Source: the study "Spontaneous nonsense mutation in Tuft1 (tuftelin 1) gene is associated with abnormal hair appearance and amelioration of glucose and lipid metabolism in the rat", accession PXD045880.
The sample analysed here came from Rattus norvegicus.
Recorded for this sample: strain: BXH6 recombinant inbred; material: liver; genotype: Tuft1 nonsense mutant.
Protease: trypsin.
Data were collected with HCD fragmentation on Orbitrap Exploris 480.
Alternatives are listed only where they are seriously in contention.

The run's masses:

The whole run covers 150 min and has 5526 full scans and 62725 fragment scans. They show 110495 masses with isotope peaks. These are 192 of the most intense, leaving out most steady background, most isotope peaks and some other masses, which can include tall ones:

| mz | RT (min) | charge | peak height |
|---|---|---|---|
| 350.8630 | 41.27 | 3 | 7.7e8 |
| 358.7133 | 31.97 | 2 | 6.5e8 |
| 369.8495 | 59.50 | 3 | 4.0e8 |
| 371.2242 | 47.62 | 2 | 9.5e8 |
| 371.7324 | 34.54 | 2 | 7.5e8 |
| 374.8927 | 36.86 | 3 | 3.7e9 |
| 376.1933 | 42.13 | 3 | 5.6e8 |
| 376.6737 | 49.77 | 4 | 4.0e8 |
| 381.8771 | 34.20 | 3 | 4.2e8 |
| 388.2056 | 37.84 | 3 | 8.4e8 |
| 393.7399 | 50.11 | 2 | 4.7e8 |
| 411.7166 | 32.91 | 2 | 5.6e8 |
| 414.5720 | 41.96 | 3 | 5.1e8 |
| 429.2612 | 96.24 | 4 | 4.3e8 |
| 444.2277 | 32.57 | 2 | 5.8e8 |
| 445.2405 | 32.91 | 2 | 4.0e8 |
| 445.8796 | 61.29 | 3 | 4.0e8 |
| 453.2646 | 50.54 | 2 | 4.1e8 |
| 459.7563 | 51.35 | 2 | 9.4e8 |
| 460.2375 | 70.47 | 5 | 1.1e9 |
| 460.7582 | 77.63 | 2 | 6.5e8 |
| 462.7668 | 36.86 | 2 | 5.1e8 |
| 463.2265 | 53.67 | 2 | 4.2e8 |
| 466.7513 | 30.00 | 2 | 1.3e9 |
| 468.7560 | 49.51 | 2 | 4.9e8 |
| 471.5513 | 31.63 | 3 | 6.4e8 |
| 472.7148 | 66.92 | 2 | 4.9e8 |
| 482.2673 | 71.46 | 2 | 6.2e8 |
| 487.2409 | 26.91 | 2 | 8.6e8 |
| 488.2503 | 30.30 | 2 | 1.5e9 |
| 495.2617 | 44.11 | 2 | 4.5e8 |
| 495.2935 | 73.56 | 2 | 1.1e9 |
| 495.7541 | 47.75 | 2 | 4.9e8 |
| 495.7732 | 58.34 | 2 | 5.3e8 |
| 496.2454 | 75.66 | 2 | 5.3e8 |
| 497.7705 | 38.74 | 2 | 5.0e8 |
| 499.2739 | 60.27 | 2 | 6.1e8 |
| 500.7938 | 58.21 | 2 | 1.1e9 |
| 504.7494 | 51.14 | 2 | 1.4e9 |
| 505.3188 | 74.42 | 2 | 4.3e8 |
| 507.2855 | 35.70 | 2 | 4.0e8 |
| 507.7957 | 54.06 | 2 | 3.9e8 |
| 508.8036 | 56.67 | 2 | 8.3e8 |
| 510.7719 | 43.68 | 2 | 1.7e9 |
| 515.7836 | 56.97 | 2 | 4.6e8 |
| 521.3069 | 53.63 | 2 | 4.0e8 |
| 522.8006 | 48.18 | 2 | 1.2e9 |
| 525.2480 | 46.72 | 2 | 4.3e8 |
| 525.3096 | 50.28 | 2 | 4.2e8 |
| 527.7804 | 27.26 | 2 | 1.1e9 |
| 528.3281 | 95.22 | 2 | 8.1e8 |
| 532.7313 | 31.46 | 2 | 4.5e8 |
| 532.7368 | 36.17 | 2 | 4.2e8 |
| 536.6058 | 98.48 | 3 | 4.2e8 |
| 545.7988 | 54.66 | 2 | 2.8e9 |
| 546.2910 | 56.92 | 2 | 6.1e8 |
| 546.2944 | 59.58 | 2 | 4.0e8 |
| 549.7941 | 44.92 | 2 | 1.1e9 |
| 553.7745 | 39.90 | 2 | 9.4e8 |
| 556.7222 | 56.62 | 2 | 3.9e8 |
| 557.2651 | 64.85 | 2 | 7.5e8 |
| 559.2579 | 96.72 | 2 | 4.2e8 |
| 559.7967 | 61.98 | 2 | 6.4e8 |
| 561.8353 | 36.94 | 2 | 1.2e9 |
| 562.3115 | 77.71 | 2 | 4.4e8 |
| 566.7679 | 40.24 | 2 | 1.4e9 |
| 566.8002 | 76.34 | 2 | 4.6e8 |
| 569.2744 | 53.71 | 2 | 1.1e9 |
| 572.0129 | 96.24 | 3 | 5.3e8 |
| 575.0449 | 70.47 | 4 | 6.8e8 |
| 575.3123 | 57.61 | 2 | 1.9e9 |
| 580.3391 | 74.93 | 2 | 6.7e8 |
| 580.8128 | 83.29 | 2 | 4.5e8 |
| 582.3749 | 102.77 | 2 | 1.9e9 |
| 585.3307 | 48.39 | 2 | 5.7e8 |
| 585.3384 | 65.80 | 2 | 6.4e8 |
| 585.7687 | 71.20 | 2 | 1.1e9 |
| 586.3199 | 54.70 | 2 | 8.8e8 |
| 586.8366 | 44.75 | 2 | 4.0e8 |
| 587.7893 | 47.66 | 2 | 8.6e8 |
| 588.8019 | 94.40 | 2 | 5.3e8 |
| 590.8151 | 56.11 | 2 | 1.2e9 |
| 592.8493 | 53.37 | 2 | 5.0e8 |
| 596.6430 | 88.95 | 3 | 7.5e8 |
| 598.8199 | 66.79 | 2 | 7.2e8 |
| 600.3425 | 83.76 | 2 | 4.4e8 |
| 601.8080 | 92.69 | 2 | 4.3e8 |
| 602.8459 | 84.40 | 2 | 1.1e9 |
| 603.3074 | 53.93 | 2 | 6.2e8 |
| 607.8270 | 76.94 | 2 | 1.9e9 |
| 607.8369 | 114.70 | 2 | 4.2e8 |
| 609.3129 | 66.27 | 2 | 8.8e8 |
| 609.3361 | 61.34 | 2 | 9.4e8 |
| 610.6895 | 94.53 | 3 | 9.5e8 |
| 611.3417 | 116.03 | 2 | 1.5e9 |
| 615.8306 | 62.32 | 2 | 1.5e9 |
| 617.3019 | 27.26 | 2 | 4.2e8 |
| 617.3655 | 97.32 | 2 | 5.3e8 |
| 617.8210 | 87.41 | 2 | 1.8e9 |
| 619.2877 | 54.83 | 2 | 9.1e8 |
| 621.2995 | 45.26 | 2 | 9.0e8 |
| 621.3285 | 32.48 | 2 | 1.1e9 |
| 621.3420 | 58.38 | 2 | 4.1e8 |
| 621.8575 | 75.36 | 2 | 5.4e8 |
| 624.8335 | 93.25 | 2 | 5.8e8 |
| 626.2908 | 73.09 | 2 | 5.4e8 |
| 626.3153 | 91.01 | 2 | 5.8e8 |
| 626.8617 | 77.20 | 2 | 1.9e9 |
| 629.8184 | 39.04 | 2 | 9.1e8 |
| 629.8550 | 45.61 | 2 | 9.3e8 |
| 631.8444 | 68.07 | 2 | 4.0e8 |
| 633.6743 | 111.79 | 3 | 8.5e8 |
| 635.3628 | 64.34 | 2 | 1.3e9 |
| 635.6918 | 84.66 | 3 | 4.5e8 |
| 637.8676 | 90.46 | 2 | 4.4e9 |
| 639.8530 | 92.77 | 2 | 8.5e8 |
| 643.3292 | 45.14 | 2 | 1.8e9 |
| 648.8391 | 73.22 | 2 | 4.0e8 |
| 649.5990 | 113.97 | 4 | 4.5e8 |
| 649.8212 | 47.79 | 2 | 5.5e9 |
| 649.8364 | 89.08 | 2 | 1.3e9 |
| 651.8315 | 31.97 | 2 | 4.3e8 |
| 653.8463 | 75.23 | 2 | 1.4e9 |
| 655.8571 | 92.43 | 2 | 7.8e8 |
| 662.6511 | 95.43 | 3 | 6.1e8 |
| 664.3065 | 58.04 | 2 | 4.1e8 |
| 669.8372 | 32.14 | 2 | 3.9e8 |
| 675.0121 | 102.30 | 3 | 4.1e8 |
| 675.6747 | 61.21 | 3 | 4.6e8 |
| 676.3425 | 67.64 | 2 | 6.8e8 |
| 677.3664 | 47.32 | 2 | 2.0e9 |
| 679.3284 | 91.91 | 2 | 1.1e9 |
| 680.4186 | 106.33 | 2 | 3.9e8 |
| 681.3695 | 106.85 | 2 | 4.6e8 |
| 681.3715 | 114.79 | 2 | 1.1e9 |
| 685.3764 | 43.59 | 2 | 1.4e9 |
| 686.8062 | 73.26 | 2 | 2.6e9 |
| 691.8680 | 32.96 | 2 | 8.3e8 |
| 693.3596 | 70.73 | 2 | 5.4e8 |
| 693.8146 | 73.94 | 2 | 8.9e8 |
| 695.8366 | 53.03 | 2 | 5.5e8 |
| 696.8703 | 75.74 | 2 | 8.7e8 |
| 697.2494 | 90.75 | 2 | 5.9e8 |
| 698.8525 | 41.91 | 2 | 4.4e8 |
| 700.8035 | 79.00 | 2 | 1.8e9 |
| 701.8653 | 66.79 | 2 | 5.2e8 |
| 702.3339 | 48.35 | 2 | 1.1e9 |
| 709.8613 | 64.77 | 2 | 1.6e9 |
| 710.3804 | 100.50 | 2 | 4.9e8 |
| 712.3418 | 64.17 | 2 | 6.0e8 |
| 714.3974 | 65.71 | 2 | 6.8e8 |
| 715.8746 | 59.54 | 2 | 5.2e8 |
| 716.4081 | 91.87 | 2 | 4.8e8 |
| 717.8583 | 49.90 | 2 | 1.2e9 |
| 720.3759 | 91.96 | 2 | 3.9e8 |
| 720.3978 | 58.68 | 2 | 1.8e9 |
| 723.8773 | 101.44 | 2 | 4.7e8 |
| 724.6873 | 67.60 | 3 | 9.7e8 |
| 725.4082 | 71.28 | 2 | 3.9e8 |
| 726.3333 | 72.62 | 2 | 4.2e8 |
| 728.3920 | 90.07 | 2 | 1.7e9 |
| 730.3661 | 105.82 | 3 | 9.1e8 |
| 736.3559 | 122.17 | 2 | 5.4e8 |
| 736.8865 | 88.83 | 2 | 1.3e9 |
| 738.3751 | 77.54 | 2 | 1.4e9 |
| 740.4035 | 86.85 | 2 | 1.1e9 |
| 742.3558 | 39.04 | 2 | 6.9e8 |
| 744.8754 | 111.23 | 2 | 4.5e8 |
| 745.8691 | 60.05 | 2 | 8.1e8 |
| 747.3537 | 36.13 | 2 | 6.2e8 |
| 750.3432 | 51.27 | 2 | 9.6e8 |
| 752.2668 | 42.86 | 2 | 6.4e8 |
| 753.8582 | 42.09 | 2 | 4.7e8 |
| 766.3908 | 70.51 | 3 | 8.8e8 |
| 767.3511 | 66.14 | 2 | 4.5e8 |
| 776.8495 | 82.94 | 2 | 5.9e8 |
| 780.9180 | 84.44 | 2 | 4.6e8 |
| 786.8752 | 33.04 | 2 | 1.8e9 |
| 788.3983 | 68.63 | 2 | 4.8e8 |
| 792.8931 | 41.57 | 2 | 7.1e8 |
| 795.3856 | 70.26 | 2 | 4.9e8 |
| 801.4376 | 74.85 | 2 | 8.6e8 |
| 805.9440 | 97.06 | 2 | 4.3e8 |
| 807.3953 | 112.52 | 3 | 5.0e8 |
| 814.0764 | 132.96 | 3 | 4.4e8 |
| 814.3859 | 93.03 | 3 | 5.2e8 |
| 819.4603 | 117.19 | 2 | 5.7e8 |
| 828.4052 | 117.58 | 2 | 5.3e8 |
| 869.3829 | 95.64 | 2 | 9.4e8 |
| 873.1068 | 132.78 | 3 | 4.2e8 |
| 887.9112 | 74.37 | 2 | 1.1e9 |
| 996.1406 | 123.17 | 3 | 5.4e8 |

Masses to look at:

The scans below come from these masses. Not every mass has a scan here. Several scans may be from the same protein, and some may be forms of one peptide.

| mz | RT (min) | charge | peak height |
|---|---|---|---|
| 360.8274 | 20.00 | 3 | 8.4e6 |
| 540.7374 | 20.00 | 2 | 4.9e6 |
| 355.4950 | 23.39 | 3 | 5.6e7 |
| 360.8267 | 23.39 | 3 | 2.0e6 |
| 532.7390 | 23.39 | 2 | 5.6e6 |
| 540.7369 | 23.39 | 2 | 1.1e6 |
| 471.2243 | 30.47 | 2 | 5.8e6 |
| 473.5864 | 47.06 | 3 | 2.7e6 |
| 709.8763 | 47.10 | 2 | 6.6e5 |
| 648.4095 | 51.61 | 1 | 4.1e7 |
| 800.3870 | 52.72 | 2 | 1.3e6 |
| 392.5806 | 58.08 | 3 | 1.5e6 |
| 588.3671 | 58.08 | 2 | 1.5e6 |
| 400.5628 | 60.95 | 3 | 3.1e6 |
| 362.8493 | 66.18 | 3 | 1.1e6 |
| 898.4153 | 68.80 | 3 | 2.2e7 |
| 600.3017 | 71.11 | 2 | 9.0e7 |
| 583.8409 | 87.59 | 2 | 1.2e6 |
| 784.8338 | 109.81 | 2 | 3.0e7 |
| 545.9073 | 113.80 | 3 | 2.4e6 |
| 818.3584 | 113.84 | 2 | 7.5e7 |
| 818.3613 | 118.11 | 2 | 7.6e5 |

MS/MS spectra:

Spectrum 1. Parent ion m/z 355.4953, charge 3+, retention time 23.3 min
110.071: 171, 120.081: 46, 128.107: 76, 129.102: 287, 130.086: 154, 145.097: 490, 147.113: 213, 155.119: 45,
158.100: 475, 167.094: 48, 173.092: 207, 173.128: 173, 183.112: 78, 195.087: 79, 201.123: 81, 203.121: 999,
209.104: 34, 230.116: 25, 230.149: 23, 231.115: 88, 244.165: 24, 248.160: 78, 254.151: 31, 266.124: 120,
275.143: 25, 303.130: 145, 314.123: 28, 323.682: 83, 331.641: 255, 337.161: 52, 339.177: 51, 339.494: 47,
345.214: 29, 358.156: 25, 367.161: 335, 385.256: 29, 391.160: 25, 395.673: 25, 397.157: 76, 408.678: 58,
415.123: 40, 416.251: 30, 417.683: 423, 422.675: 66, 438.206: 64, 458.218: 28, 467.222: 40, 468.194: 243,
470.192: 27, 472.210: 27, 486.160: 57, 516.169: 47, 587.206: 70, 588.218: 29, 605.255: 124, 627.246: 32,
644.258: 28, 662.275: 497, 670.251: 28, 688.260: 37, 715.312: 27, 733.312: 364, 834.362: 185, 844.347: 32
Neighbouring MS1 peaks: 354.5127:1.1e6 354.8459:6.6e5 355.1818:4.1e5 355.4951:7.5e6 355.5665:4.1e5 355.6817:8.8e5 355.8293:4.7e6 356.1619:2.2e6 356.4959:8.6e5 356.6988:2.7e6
Peaks accounted for: y1 147.113; y2 248.160; y3 397.157; y4 468.194; y5 605.255; y5^2+ 303.130; y6 662.275; y6^2+ 331.641; y7 733.312; y7^2+ 367.161; y8 834.362; y8^2+ 417.683; y9^2+ 467.222; b2 231.115; y1-18 129.102; y1-17 130.086; y2-18 230.149; y7-18^2+ 358.156; y8-18^2+ 408.678; a2 203.121; TA-28 internal 145.097; GH-28 internal 167.094; TA internal 173.092; VT-28 internal 173.128; VT-18 internal 183.112; GH internal 195.087; VT internal 201.123; HA internal 209.104; TAG internal 230.116; AGH internal 266.124; AGHA internal 337.161; GHAC(+45.99) internal 415.123; imm. H 110.071
Best candidate: MVTAGHAC(+45.99)TK (firm)
Source protein: a variant or close relative of Fructose-bisphosphate aldolase B (Aldob, P00884)

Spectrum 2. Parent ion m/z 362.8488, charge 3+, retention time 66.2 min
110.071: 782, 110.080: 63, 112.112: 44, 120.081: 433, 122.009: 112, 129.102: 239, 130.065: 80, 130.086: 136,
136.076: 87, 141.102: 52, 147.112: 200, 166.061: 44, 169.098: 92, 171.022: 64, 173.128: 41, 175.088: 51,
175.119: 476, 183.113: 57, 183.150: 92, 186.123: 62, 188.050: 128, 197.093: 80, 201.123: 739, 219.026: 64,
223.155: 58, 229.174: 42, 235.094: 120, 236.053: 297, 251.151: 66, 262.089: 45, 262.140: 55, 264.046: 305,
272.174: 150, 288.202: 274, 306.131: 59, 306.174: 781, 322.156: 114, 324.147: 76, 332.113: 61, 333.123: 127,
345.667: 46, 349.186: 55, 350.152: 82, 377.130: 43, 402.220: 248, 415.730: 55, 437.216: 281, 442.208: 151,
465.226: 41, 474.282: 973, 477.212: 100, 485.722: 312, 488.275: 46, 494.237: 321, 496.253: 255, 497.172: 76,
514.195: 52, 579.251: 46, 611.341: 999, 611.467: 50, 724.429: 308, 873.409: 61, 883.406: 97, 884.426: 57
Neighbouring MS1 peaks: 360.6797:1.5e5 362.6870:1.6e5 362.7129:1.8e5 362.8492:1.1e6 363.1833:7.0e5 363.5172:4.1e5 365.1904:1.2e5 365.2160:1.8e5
Peaks accounted for: y1 175.119; y2 288.202; y3 474.282; y4 611.341; y4^2+ 306.174; y5 724.429; y6^2+ 437.216; y7^2+ 494.237; y7-17^2+ 485.722; b2-17 197.093; a2 186.123; LH-28 internal 223.155; NC(+45.99)-28 internal 236.053; LH internal 251.151; NC(+45.99) internal 264.046; HW internal 324.147; NC(+45.99)L internal 377.130; imm. H 110.071
Best candidate: VNC(+45.99)LHWIR (firm)
Source protein: Elongator complex protein 2 (Elp2, Q496Z0)

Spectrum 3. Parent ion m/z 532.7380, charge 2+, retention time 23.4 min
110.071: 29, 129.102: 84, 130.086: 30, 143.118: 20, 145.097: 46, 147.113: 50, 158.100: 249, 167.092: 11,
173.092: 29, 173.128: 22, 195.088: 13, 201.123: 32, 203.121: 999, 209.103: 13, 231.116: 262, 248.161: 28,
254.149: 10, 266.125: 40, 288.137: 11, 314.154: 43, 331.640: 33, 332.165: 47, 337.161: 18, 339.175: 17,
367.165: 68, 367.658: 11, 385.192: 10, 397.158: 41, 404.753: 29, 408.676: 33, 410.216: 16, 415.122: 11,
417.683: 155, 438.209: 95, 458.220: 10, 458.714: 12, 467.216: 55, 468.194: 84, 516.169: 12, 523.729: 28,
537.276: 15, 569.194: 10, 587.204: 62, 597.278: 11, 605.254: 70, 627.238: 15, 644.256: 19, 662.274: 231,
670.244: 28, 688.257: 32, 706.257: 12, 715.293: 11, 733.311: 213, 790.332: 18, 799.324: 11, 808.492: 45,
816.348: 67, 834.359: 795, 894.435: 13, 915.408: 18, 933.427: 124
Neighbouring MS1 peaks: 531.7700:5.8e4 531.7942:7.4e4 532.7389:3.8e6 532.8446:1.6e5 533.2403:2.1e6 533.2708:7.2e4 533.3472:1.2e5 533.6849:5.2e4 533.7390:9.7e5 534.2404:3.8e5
Same neutral mass as scan 1, in a different charge state and at about the same time. The peaks in common include that scan's y4, y5, y6, y6^2+, y7, y8, y8^2+ and y9^2+.
Peaks accounted for: y1 147.113; y2 248.161; y3 397.158; y4 468.194; y5 605.254; y6 662.274; y6^2+ 331.640; y7 733.311; y8 834.359; y8^2+ 417.683; y9 933.427; y9^2+ 467.216; b2 231.116; b3 332.165; b6 597.278; y1-18 129.102; y1-17 130.086; y7-18 715.293; y8-18 816.348; y8-18^2+ 408.676; y9-18 915.408; b3-18 314.154; b4-18 385.192; a2 203.121; p-18^2+ 523.729; TA-28 internal 145.097; GH-28 internal 167.092; TA internal 173.092; VT-28 internal 173.128; GH internal 195.088; VT internal 201.123; HA internal 209.103; AGH internal 266.125; AGHA internal 337.161; GHAC(+45.99) internal 415.122; imm. H 110.071
Best candidate: MVTAGHAC(+45.99)TK (firm)
Source protein: a variant or close relative of Fructose-bisphosphate aldolase B (Aldob, P00884)

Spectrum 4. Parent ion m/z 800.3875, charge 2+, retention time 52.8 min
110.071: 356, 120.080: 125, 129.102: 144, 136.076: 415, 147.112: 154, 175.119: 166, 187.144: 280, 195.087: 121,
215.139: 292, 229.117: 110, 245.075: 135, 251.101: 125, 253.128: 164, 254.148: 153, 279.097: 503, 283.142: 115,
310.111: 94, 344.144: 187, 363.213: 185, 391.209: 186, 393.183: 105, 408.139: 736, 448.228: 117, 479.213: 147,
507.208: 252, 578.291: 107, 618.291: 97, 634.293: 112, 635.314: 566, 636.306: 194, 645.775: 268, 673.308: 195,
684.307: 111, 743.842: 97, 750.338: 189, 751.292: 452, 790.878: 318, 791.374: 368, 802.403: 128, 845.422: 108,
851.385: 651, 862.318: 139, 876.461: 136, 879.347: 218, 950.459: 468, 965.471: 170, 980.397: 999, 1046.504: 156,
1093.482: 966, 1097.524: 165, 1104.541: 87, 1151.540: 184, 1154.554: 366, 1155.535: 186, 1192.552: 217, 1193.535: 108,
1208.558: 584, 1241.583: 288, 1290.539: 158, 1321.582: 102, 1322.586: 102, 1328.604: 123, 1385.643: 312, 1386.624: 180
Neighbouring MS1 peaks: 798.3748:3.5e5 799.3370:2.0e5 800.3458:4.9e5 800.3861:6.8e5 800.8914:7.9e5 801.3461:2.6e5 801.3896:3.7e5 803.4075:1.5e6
Peaks accounted for: y1 147.112; y5 578.291; y6 635.314; y7 750.338; y8 851.385; y9 950.459; y10 1097.524; y11 1154.554; y12 1241.583; y13 1328.604; y14 1385.643; y15^2+ 743.842; b2 215.139; b10 965.471; y1-18 129.102; y6-17 618.291; y14-18^2+ 684.307; b3-18 254.148; a2 187.144; p-18^2+ 791.374; imm. F 120.080; imm. Y 136.076
Best candidate: LTGSSGFVTDGPGNYK (firm)
Source protein: Attractin (Atrn, Q99J86)

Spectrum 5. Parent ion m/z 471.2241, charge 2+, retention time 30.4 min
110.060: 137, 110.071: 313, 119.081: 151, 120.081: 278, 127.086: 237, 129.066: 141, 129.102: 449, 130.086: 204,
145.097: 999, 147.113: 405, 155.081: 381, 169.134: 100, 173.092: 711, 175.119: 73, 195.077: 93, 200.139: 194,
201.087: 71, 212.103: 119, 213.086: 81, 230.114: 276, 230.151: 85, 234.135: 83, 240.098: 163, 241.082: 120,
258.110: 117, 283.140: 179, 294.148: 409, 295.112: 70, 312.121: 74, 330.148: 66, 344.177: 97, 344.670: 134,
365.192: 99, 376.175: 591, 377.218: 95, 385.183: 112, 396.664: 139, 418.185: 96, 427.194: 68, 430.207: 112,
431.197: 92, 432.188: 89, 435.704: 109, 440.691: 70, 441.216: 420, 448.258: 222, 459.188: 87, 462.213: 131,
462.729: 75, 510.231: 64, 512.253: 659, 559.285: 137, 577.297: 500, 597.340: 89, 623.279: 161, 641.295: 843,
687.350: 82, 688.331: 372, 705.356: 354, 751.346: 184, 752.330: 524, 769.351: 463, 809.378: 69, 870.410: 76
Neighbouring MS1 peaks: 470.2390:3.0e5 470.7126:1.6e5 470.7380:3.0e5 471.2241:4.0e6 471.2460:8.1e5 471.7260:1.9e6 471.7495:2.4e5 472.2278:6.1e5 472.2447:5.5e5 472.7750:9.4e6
Peaks accounted for: y1 147.113; y2 294.148; y3 441.216; y4 512.253; y5 641.295; y6 769.351; y6^2+ 385.183; y7 870.410; y7^2+ 435.704; b2 173.092; y1-18 129.102; y1-17 130.086; y2-64 230.151; y3-64 377.218; y4-64 448.258; y5-64 577.297; y5-18 623.279; y6-64 705.356; y6-18 751.346; y6-17 752.330; y6-18^2+ 376.175; y7-17^2+ 427.194; b2-18 155.081; b3-18 283.140; a2 145.097; p-18^2+ 462.213; EA internal 201.087; TQ-18 internal 212.103; TQ internal 230.114; QE-18 internal 240.098; QE internal 258.110; FM(+15.99) internal 295.112; imm. F 120.081
Best candidate: ATQEAFM(+15.99)K (firm)
Source protein: Fructose-bisphosphate aldolase B (Aldob, P00884)

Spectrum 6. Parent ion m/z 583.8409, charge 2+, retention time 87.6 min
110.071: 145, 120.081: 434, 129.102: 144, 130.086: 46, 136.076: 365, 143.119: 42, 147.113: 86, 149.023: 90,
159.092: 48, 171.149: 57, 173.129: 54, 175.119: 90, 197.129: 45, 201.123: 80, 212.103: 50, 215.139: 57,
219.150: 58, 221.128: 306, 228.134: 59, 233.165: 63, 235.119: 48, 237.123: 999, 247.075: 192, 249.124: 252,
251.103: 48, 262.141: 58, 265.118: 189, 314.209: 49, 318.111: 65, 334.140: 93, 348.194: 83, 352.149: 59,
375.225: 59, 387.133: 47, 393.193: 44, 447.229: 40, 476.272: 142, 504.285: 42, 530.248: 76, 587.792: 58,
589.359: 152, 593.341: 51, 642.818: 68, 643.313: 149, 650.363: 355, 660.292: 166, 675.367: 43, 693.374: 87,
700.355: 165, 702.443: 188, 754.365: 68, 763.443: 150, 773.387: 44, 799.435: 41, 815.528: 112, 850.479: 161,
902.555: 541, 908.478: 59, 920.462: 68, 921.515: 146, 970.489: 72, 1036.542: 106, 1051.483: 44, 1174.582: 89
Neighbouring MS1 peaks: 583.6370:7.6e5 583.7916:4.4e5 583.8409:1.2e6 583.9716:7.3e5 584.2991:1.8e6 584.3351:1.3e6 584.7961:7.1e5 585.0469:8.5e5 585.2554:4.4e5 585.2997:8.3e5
Peaks accounted for: y1 147.113; y2 262.141; y3 375.225; y4 476.272; y5 589.359; y6 702.443; y7 815.528; y8 902.555; b2 265.118; b3 352.149; y1-18 129.102; y1-17 130.086; b3-18 334.140; b4-18 447.229; a2 237.123; SLL internal 314.209; imm. Y 136.076
Best candidate: TYSLLITLDK (firm)
Source protein: Hepatic triacylglycerol lipase (Lipc, A0A0G2K6S7)

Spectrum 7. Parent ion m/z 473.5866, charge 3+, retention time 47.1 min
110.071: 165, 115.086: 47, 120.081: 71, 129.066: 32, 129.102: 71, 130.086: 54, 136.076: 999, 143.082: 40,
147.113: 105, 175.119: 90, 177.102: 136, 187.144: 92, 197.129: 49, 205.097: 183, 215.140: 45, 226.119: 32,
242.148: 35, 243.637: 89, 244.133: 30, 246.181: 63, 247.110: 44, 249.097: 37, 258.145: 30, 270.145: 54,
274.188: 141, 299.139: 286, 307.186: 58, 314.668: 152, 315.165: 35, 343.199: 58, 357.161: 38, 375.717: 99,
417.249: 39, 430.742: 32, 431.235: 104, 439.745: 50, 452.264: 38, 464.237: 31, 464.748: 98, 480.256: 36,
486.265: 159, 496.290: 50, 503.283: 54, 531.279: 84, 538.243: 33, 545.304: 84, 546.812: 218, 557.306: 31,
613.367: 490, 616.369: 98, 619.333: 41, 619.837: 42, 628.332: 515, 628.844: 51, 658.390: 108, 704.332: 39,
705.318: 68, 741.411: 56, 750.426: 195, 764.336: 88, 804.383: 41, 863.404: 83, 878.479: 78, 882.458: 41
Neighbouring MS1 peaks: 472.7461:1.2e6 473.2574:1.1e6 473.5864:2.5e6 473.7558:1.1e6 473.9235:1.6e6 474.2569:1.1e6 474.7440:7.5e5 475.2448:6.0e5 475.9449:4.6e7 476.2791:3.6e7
Peaks accounted for: y1 175.119; y3 417.249; y5 613.367; y5^2+ 307.186; y6 750.426; y6^2+ 375.717; y7 878.479; y7^2+ 439.745; y8^2+ 496.290; y9^2+ 546.812; y7-18^2+ 430.742; y7-17^2+ 431.235; y10-18^2+ 619.333; y10-17^2+ 619.837; a2 299.139; TL-28 internal 187.144; PV internal 197.129; TL internal 215.140; LQ internal 242.148; TLQ internal 343.199; TLQH internal 480.256; imm. H 110.071; imm. Y 136.076
Best candidate: YYTLQHPVIER (firm)
Source protein: 2'-5'-oligoadenylate synthase-like protein 1 (Oasl, G3V645)

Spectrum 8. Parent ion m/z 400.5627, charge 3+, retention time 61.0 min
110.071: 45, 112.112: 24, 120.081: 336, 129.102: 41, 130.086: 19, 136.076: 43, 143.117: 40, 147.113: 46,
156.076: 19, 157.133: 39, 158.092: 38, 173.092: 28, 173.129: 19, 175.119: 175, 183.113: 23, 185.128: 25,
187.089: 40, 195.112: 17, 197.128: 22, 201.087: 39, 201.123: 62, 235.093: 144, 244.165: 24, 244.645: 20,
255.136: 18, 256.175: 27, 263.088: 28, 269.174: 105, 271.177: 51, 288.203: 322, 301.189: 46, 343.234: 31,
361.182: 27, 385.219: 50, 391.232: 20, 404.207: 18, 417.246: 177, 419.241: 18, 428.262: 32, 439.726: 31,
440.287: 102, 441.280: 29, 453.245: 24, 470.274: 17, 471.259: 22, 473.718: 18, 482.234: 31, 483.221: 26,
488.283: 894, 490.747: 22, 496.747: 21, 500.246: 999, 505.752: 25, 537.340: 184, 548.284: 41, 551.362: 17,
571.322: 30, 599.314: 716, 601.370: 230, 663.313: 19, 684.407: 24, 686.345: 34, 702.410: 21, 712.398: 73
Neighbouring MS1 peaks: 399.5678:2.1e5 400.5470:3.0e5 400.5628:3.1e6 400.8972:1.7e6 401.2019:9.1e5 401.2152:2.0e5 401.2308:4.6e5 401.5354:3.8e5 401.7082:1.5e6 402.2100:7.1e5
Peaks accounted for: y1 175.119; y2 288.203; y3 417.246; y4 488.283; y4^2+ 244.645; y5 601.370; y5^2+ 301.189; b2 256.175; b3 385.219; b4 500.246; b5 599.314; b6 712.398; y1-17 158.092; y2-17 271.177; y4-18 470.274; y4-17 471.259; b2-17^2+ 120.081; b4-18 482.234; b4-17 483.221; a5 571.322; a6 684.407; IA-28 internal 157.133; AE-28 internal 173.092; IA internal 185.128; AE internal 201.087
Best candidate: RVEDVIAELR (firm)
Source protein: ATP-binding cassette sub-family G member 8 (Abcg8, P58428)

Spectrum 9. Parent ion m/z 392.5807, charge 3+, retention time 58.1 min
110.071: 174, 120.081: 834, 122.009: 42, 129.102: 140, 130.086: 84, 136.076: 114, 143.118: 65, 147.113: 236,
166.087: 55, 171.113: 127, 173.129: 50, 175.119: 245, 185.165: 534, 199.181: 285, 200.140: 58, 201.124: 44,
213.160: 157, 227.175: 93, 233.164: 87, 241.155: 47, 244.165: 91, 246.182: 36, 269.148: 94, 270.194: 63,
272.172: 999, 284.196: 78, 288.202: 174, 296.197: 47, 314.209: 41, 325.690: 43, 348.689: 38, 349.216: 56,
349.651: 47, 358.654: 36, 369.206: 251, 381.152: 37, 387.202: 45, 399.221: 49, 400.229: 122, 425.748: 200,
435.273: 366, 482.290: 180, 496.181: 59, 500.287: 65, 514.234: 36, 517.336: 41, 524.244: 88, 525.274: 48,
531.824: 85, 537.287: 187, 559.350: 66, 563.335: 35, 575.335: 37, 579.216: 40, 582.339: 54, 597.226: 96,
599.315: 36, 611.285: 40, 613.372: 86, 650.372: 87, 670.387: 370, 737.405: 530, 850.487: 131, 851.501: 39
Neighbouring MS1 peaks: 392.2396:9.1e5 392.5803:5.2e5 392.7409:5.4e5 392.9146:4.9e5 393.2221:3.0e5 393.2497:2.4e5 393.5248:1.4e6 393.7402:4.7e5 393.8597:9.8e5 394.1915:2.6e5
Peaks accounted for: y1 175.119; y2 272.172; y3 400.229; y4 537.287; y4^2+ 269.148; y5 650.372; y5^2+ 325.690; y6 737.405; y6^2+ 369.206; y7 850.487; y7^2+ 425.748; y8^2+ 482.290; y9^2+ 531.824; b2 213.160; a2 185.165; IS-28 internal 173.129; LI-28 internal 199.181; IS internal 201.124; LI internal 227.175; LIS-18 internal 296.197; LIS internal 314.209; imm. H 110.071
Best candidate: LVLISLHQPR (firm)
Source protein: ATP-binding cassette sub-family G member 8 (Abcg8, P58428)
Apparently also in the isolation window: DQHDTFFLR/3 at m/z 393.52, with y2 288.202; b3 381.152; y3 435.273; b4 496.181; y4 582.339; b5 597.226

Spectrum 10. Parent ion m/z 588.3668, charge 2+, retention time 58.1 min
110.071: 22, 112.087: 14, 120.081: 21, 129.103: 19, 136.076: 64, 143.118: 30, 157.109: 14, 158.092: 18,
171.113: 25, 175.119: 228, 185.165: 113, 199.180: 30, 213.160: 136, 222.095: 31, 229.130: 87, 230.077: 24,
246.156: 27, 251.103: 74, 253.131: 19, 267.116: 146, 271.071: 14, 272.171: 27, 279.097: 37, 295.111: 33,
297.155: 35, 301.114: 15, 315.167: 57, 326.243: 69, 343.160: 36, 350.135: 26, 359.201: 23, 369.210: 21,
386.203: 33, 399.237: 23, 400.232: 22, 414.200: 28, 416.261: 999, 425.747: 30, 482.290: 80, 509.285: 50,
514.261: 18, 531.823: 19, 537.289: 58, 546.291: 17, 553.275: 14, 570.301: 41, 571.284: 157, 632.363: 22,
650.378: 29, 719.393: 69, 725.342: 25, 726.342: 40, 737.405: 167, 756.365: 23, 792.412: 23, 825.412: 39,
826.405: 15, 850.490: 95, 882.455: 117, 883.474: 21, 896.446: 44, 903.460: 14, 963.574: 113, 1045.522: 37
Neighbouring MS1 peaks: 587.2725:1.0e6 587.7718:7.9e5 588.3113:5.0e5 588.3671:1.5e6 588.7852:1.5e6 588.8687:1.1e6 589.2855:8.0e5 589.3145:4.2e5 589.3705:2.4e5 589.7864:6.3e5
The same neutral mass as scan 9, at another charge and at about the same time. The peaks in common include that scan's y4, y5, y6, y6^2+, y7, y7^2+, y8^2+ and y9^2+.
Peaks accounted for: y1 175.119; y2 272.171; y3 400.232; y4 537.289; y5 650.378; y6 737.405; y6^2+ 369.210; y7 850.490; y7^2+ 425.747; y8 963.574; y8^2+ 482.290; y9^2+ 531.823; b2 213.160; b3 326.243; y1-18 157.109; y1-17 158.092; y6-18 719.393; a2 185.165; imm. H 110.071; imm. R-17 112.087
Best candidate: LVLISLHQPR (firm)
Source protein: ATP-binding cassette sub-family G member 8 (Abcg8, P58428)

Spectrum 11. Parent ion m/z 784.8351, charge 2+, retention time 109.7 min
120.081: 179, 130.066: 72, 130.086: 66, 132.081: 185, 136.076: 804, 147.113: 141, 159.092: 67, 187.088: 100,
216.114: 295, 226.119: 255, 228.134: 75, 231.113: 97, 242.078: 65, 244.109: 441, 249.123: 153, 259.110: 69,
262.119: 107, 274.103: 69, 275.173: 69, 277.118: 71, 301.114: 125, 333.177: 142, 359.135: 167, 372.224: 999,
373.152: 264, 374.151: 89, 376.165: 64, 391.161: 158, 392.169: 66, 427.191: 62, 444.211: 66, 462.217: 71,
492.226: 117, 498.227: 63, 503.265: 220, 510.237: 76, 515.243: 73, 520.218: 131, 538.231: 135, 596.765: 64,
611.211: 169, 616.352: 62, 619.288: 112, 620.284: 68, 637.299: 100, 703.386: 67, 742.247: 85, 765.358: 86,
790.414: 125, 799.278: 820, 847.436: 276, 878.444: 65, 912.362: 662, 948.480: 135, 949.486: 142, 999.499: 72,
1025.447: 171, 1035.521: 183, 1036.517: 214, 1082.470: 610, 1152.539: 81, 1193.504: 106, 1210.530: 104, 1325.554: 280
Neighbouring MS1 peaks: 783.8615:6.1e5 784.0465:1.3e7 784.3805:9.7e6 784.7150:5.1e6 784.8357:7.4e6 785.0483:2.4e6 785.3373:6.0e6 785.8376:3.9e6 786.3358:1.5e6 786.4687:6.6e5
Peaks accounted for: y1 147.113; y3 333.177; y4 462.217; y5 611.211; y7 799.278; y8 912.362; y9 1025.447; y10 1082.470; y11 1210.530; y12 1325.554; b2 244.109; b3 359.135; y1-17 130.086; y4-18 444.211; y11-17 1193.504; y11-18^2+ 596.765; a2 216.114; DQG internal 301.114; imm. W 159.092
Best candidate: GWDQGLLGMC(+45.99)EGEK (firm)
Source protein: peptidylprolyl isomerase (Fkbp2, D3ZZR9)

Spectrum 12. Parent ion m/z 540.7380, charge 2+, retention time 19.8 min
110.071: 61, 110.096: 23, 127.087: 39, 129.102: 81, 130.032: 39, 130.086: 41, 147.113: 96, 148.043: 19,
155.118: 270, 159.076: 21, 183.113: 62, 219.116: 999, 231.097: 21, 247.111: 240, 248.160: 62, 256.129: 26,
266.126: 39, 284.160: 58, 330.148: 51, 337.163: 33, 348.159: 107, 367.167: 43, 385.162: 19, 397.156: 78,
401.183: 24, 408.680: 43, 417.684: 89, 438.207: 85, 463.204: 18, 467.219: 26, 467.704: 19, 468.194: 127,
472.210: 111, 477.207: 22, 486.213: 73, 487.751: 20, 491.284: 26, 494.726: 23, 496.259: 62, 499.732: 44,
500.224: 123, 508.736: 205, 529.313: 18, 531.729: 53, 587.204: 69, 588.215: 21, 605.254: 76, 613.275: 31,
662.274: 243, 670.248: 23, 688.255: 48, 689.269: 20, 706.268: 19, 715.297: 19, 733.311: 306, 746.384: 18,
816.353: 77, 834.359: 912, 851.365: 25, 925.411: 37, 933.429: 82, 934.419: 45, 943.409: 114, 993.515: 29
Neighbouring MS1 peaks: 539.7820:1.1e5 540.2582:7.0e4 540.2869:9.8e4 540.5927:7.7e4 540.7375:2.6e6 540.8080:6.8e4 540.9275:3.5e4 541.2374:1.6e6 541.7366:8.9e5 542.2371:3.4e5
Against scan 1, this peptide measures about 16.00 Da heavier. Shared peaks include scan 1's y3, y4, y5, y6, y7, y8, y8^2+ and y9^2+. Moved by the same mass: scan 1's b2 to 247.111.
Peaks accounted for: y1 147.113; y2 248.160; y3 397.156; y4 468.194; y5 605.254; y6 662.274; y7 733.311; y8 834.359; y8^2+ 417.684; y9 933.429; y9^2+ 467.219; b2 247.111; b3 348.159; b6 613.275; y1-18 129.102; y1-17 130.086; y7-18 715.297; y8-18 816.353; y8-18^2+ 408.680; b2-64 183.113; b3-64 284.160; b3-18 330.148; b4-18 401.183; a2 219.116; p-64^2+ 508.736; p-18^2+ 531.729; AGH internal 266.126; AGHA internal 337.163; imm. H 110.071
Best candidate: M(+15.99)VTAGHAC(+45.99)TK (firm)
Source protein: a variant or close relative of Fructose-bisphosphate aldolase B (Aldob, P00884)

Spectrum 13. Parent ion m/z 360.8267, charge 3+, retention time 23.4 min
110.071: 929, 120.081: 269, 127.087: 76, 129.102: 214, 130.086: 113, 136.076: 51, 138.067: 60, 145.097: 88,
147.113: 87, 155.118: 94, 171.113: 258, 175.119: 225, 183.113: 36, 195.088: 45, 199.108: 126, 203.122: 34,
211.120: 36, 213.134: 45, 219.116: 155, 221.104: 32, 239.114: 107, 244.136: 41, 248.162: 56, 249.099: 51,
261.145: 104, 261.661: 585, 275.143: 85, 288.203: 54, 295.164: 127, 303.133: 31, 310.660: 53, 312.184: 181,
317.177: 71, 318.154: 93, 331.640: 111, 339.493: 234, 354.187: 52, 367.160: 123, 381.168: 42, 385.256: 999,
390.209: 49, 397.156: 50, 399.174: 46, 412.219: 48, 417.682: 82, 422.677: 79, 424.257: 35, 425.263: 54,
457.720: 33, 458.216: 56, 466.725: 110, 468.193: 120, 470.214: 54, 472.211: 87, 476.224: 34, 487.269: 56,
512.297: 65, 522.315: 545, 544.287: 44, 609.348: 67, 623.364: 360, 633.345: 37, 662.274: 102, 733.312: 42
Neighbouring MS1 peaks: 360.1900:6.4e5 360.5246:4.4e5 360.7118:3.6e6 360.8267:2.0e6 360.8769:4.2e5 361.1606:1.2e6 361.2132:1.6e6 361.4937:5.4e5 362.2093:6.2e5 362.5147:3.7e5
Same neutral mass as scan 12, in a different charge state, but 4 min later. The peaks in common include scan 12's y1, y2, y3, y4, y6, y7 and y8^2+.
Peaks accounted for: y1 147.113; y2 248.162; y3 397.156; y4 468.193; y5^2+ 303.133; y6 662.274; y6^2+ 331.640; y7 733.312; y7^2+ 367.160; y8^2+ 417.682; b5 476.224; y1-18 129.102; y1-17 130.086; b2-64 183.113; b5-64 412.219; b5-18 458.216; a2 219.116; p-64^3+ 339.493; imm. H 110.071
Best candidate: M(+15.99)VTAGHAC(+45.99)TK (firm)
Source protein: a variant or close relative of Fructose-bisphosphate aldolase B (Aldob, P00884)

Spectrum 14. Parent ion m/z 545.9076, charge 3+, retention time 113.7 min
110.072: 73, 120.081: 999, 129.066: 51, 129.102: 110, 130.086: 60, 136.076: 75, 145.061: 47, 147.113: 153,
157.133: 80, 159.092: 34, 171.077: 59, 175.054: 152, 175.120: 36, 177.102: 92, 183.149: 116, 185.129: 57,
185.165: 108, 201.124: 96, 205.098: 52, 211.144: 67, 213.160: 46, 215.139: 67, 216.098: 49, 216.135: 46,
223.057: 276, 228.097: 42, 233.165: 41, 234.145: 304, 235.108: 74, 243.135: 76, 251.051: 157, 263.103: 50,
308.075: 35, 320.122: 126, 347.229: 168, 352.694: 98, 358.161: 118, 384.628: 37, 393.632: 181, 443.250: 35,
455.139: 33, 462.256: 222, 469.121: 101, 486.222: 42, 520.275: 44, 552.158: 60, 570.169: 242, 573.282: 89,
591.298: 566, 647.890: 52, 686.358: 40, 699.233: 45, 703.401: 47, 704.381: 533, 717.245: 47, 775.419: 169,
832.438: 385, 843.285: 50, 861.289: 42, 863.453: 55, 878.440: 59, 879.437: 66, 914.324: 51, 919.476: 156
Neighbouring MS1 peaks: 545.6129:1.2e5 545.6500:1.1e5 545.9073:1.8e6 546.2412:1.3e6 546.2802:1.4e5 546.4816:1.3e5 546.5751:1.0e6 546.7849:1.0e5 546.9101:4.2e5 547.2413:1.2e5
Peaks accounted for: y1 147.113; y2 234.145; y3 347.229; y4 462.256; y5 591.298; y6 704.381; y6^2+ 352.694; y7 775.419; y8 832.438; y9 919.476; b2 251.051; b3 308.075; b4 455.139; b5 570.169; b8 861.289; y1-18 129.102; y1-17 130.086; y2-18 216.135; y5-18 573.282; b5-18 552.158; b6-18 699.233; b8-18 843.285; b9-18 914.324; a2 223.057; GA internal 129.066; SG internal 145.061; AL-28 internal 157.133; GF-28 internal 177.102; AL internal 185.129; IS internal 201.124; GF internal 205.098; LE-28 internal 215.139; SGA internal 216.098; FS internal 235.108; LE internal 243.135; FD internal 263.103; GFD internal 320.122; LED internal 358.161; C(+45.99)GFD internal 469.121; imm. F 120.081
Best candidate: TC(+45.99)GFDFSGALEDISK (firm)
Source protein: Aspartate aminotransferase, mitochondrial (Got2, P00507)

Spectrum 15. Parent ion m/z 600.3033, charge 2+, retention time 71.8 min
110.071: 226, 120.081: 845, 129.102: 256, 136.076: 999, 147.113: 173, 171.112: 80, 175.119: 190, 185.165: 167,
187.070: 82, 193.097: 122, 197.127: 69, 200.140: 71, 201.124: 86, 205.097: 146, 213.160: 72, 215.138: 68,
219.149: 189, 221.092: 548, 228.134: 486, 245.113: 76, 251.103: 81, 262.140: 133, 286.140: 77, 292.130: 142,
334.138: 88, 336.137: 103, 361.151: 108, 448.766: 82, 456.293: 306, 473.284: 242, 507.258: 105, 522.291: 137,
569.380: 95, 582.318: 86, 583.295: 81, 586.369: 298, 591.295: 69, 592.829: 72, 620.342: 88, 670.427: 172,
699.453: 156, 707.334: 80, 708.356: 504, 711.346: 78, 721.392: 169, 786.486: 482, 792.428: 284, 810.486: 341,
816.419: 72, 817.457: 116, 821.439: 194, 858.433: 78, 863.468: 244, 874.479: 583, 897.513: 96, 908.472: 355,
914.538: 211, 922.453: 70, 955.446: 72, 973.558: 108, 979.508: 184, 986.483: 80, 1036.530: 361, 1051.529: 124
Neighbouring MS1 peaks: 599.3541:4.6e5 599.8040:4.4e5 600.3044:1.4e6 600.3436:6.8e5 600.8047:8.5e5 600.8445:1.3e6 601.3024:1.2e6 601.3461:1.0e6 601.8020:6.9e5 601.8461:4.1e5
Peaks accounted for: y1 147.113; y2 262.140; y4 522.291; y6 708.356; y7 821.439; y8 908.472; y9 979.508; y10 1036.530; b2 221.092; b3 292.130; y1-18 129.102; y2-17 245.113; b4-18 361.151; a2 193.097; p-18^2+ 591.295; GEF internal 334.138; imm. F 120.081; imm. Y 136.076
Best candidate: YGASIGEFIDK (firm)
Source protein: ATP synthase peripheral stalk subunit b, mitochondrial (Atp5pb, P19511)

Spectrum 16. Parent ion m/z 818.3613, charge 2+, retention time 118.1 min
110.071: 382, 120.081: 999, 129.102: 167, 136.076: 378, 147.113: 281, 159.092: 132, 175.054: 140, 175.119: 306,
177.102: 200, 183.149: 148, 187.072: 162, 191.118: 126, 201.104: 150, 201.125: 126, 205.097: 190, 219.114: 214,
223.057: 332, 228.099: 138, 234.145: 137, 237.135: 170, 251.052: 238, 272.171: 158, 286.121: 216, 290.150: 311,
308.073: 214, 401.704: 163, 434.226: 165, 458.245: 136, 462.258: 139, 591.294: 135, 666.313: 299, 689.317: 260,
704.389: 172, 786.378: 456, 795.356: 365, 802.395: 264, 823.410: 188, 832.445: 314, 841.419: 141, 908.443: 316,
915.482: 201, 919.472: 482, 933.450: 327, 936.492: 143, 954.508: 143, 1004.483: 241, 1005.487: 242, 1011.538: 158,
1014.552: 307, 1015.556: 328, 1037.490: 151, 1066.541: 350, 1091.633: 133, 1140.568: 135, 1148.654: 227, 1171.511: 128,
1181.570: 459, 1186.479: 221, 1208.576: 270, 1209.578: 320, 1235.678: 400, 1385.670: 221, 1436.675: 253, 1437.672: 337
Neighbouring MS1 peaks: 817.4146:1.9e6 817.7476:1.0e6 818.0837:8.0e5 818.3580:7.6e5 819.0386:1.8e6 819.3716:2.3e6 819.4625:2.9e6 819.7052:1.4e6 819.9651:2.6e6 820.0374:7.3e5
Same neutral mass as scan 14, at another charge, but 4 min later. Shared peaks include that scan's b3, y1, y2, y4, y5, y6, y8 and y9.
Peaks accounted for: y1 147.113; y2 234.145; y4 462.258; y5 591.294; y6 704.389; y8 832.445; y9 919.472; y10 1066.541; y11 1181.570; y13 1385.670; b2 251.052; b3 308.073; y1-18 129.102; a2 223.057; imm. F 120.081
Best candidate: TC(+45.99)GFDFSGALEDISK (firm)
Source protein: Aspartate aminotransferase, mitochondrial (Got2, P00507)
Apparently also in the isolation window: EHWVHILVPMGFAFGYYLDR/3 at m/z 817.41, with y1 175.119; b5 689.317; y6 786.378; b6 802.395; b7 915.482; y7 933.450; y8 1004.483; b8 1014.552; y10 1208.576; y12 1436.675

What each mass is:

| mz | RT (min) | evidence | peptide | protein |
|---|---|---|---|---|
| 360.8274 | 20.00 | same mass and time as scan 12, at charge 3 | M(+15.99)VTAGHAC(+45.99)TK | a variant or close relative of Aldob |
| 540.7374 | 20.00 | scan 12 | M(+15.99)VTAGHAC(+45.99)TK | a variant or close relative of Aldob |
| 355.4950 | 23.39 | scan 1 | MVTAGHAC(+45.99)TK | a variant or close relative of Aldob |
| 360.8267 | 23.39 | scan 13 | M(+15.99)VTAGHAC(+45.99)TK | a variant or close relative of Aldob |
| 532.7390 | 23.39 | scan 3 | MVTAGHAC(+45.99)TK | a variant or close relative of Aldob |
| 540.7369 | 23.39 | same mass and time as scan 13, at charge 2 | M(+15.99)VTAGHAC(+45.99)TK | a variant or close relative of Aldob |
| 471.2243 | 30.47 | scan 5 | ATQEAFM(+15.99)K | Aldob |
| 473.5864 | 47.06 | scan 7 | YYTLQHPVIER | Oasl |
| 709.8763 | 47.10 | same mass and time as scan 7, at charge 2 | YYTLQHPVIER | Oasl |
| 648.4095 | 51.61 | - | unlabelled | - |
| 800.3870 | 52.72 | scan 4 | LTGSSGFVTDGPGNYK | Atrn |
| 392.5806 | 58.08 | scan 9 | LVLISLHQPR | Abcg8 |
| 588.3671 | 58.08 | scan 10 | LVLISLHQPR | Abcg8 |
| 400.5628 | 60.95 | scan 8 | RVEDVIAELR | Abcg8 |
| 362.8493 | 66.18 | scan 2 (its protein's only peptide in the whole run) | VNC(+45.99)LHWIR | Elp2 (rests on one peptide) |
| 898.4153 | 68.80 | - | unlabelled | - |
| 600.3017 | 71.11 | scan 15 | YGASIGEFIDK | Atp5pb |
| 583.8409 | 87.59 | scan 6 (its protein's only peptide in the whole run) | TYSLLITLDK | Lipc (rests on one peptide) |
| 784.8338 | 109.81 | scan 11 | GWDQGLLGMC(+45.99)EGEK | Fkbp2 |
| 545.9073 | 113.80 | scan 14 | TC(+45.99)GFDFSGALEDISK | Got2 |
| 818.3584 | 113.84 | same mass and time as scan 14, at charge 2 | TC(+45.99)GFDFSGALEDISK | Got2 |
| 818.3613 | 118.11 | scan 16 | TC(+45.99)GFDFSGALEDISK | Got2 |

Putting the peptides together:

- Scans 1, 3, 5, 12 and 13: 2 peptides of Fructose-bisphosphate aldolase B (Aldob, P00884) or of its close relatives.
- Scans 8, 9 and 10: 2 peptides of ATP-binding cassette sub-family G member 8 (Abcg8, P58428). These scans cover residues 209-218 and 286-295 of its 694 residues.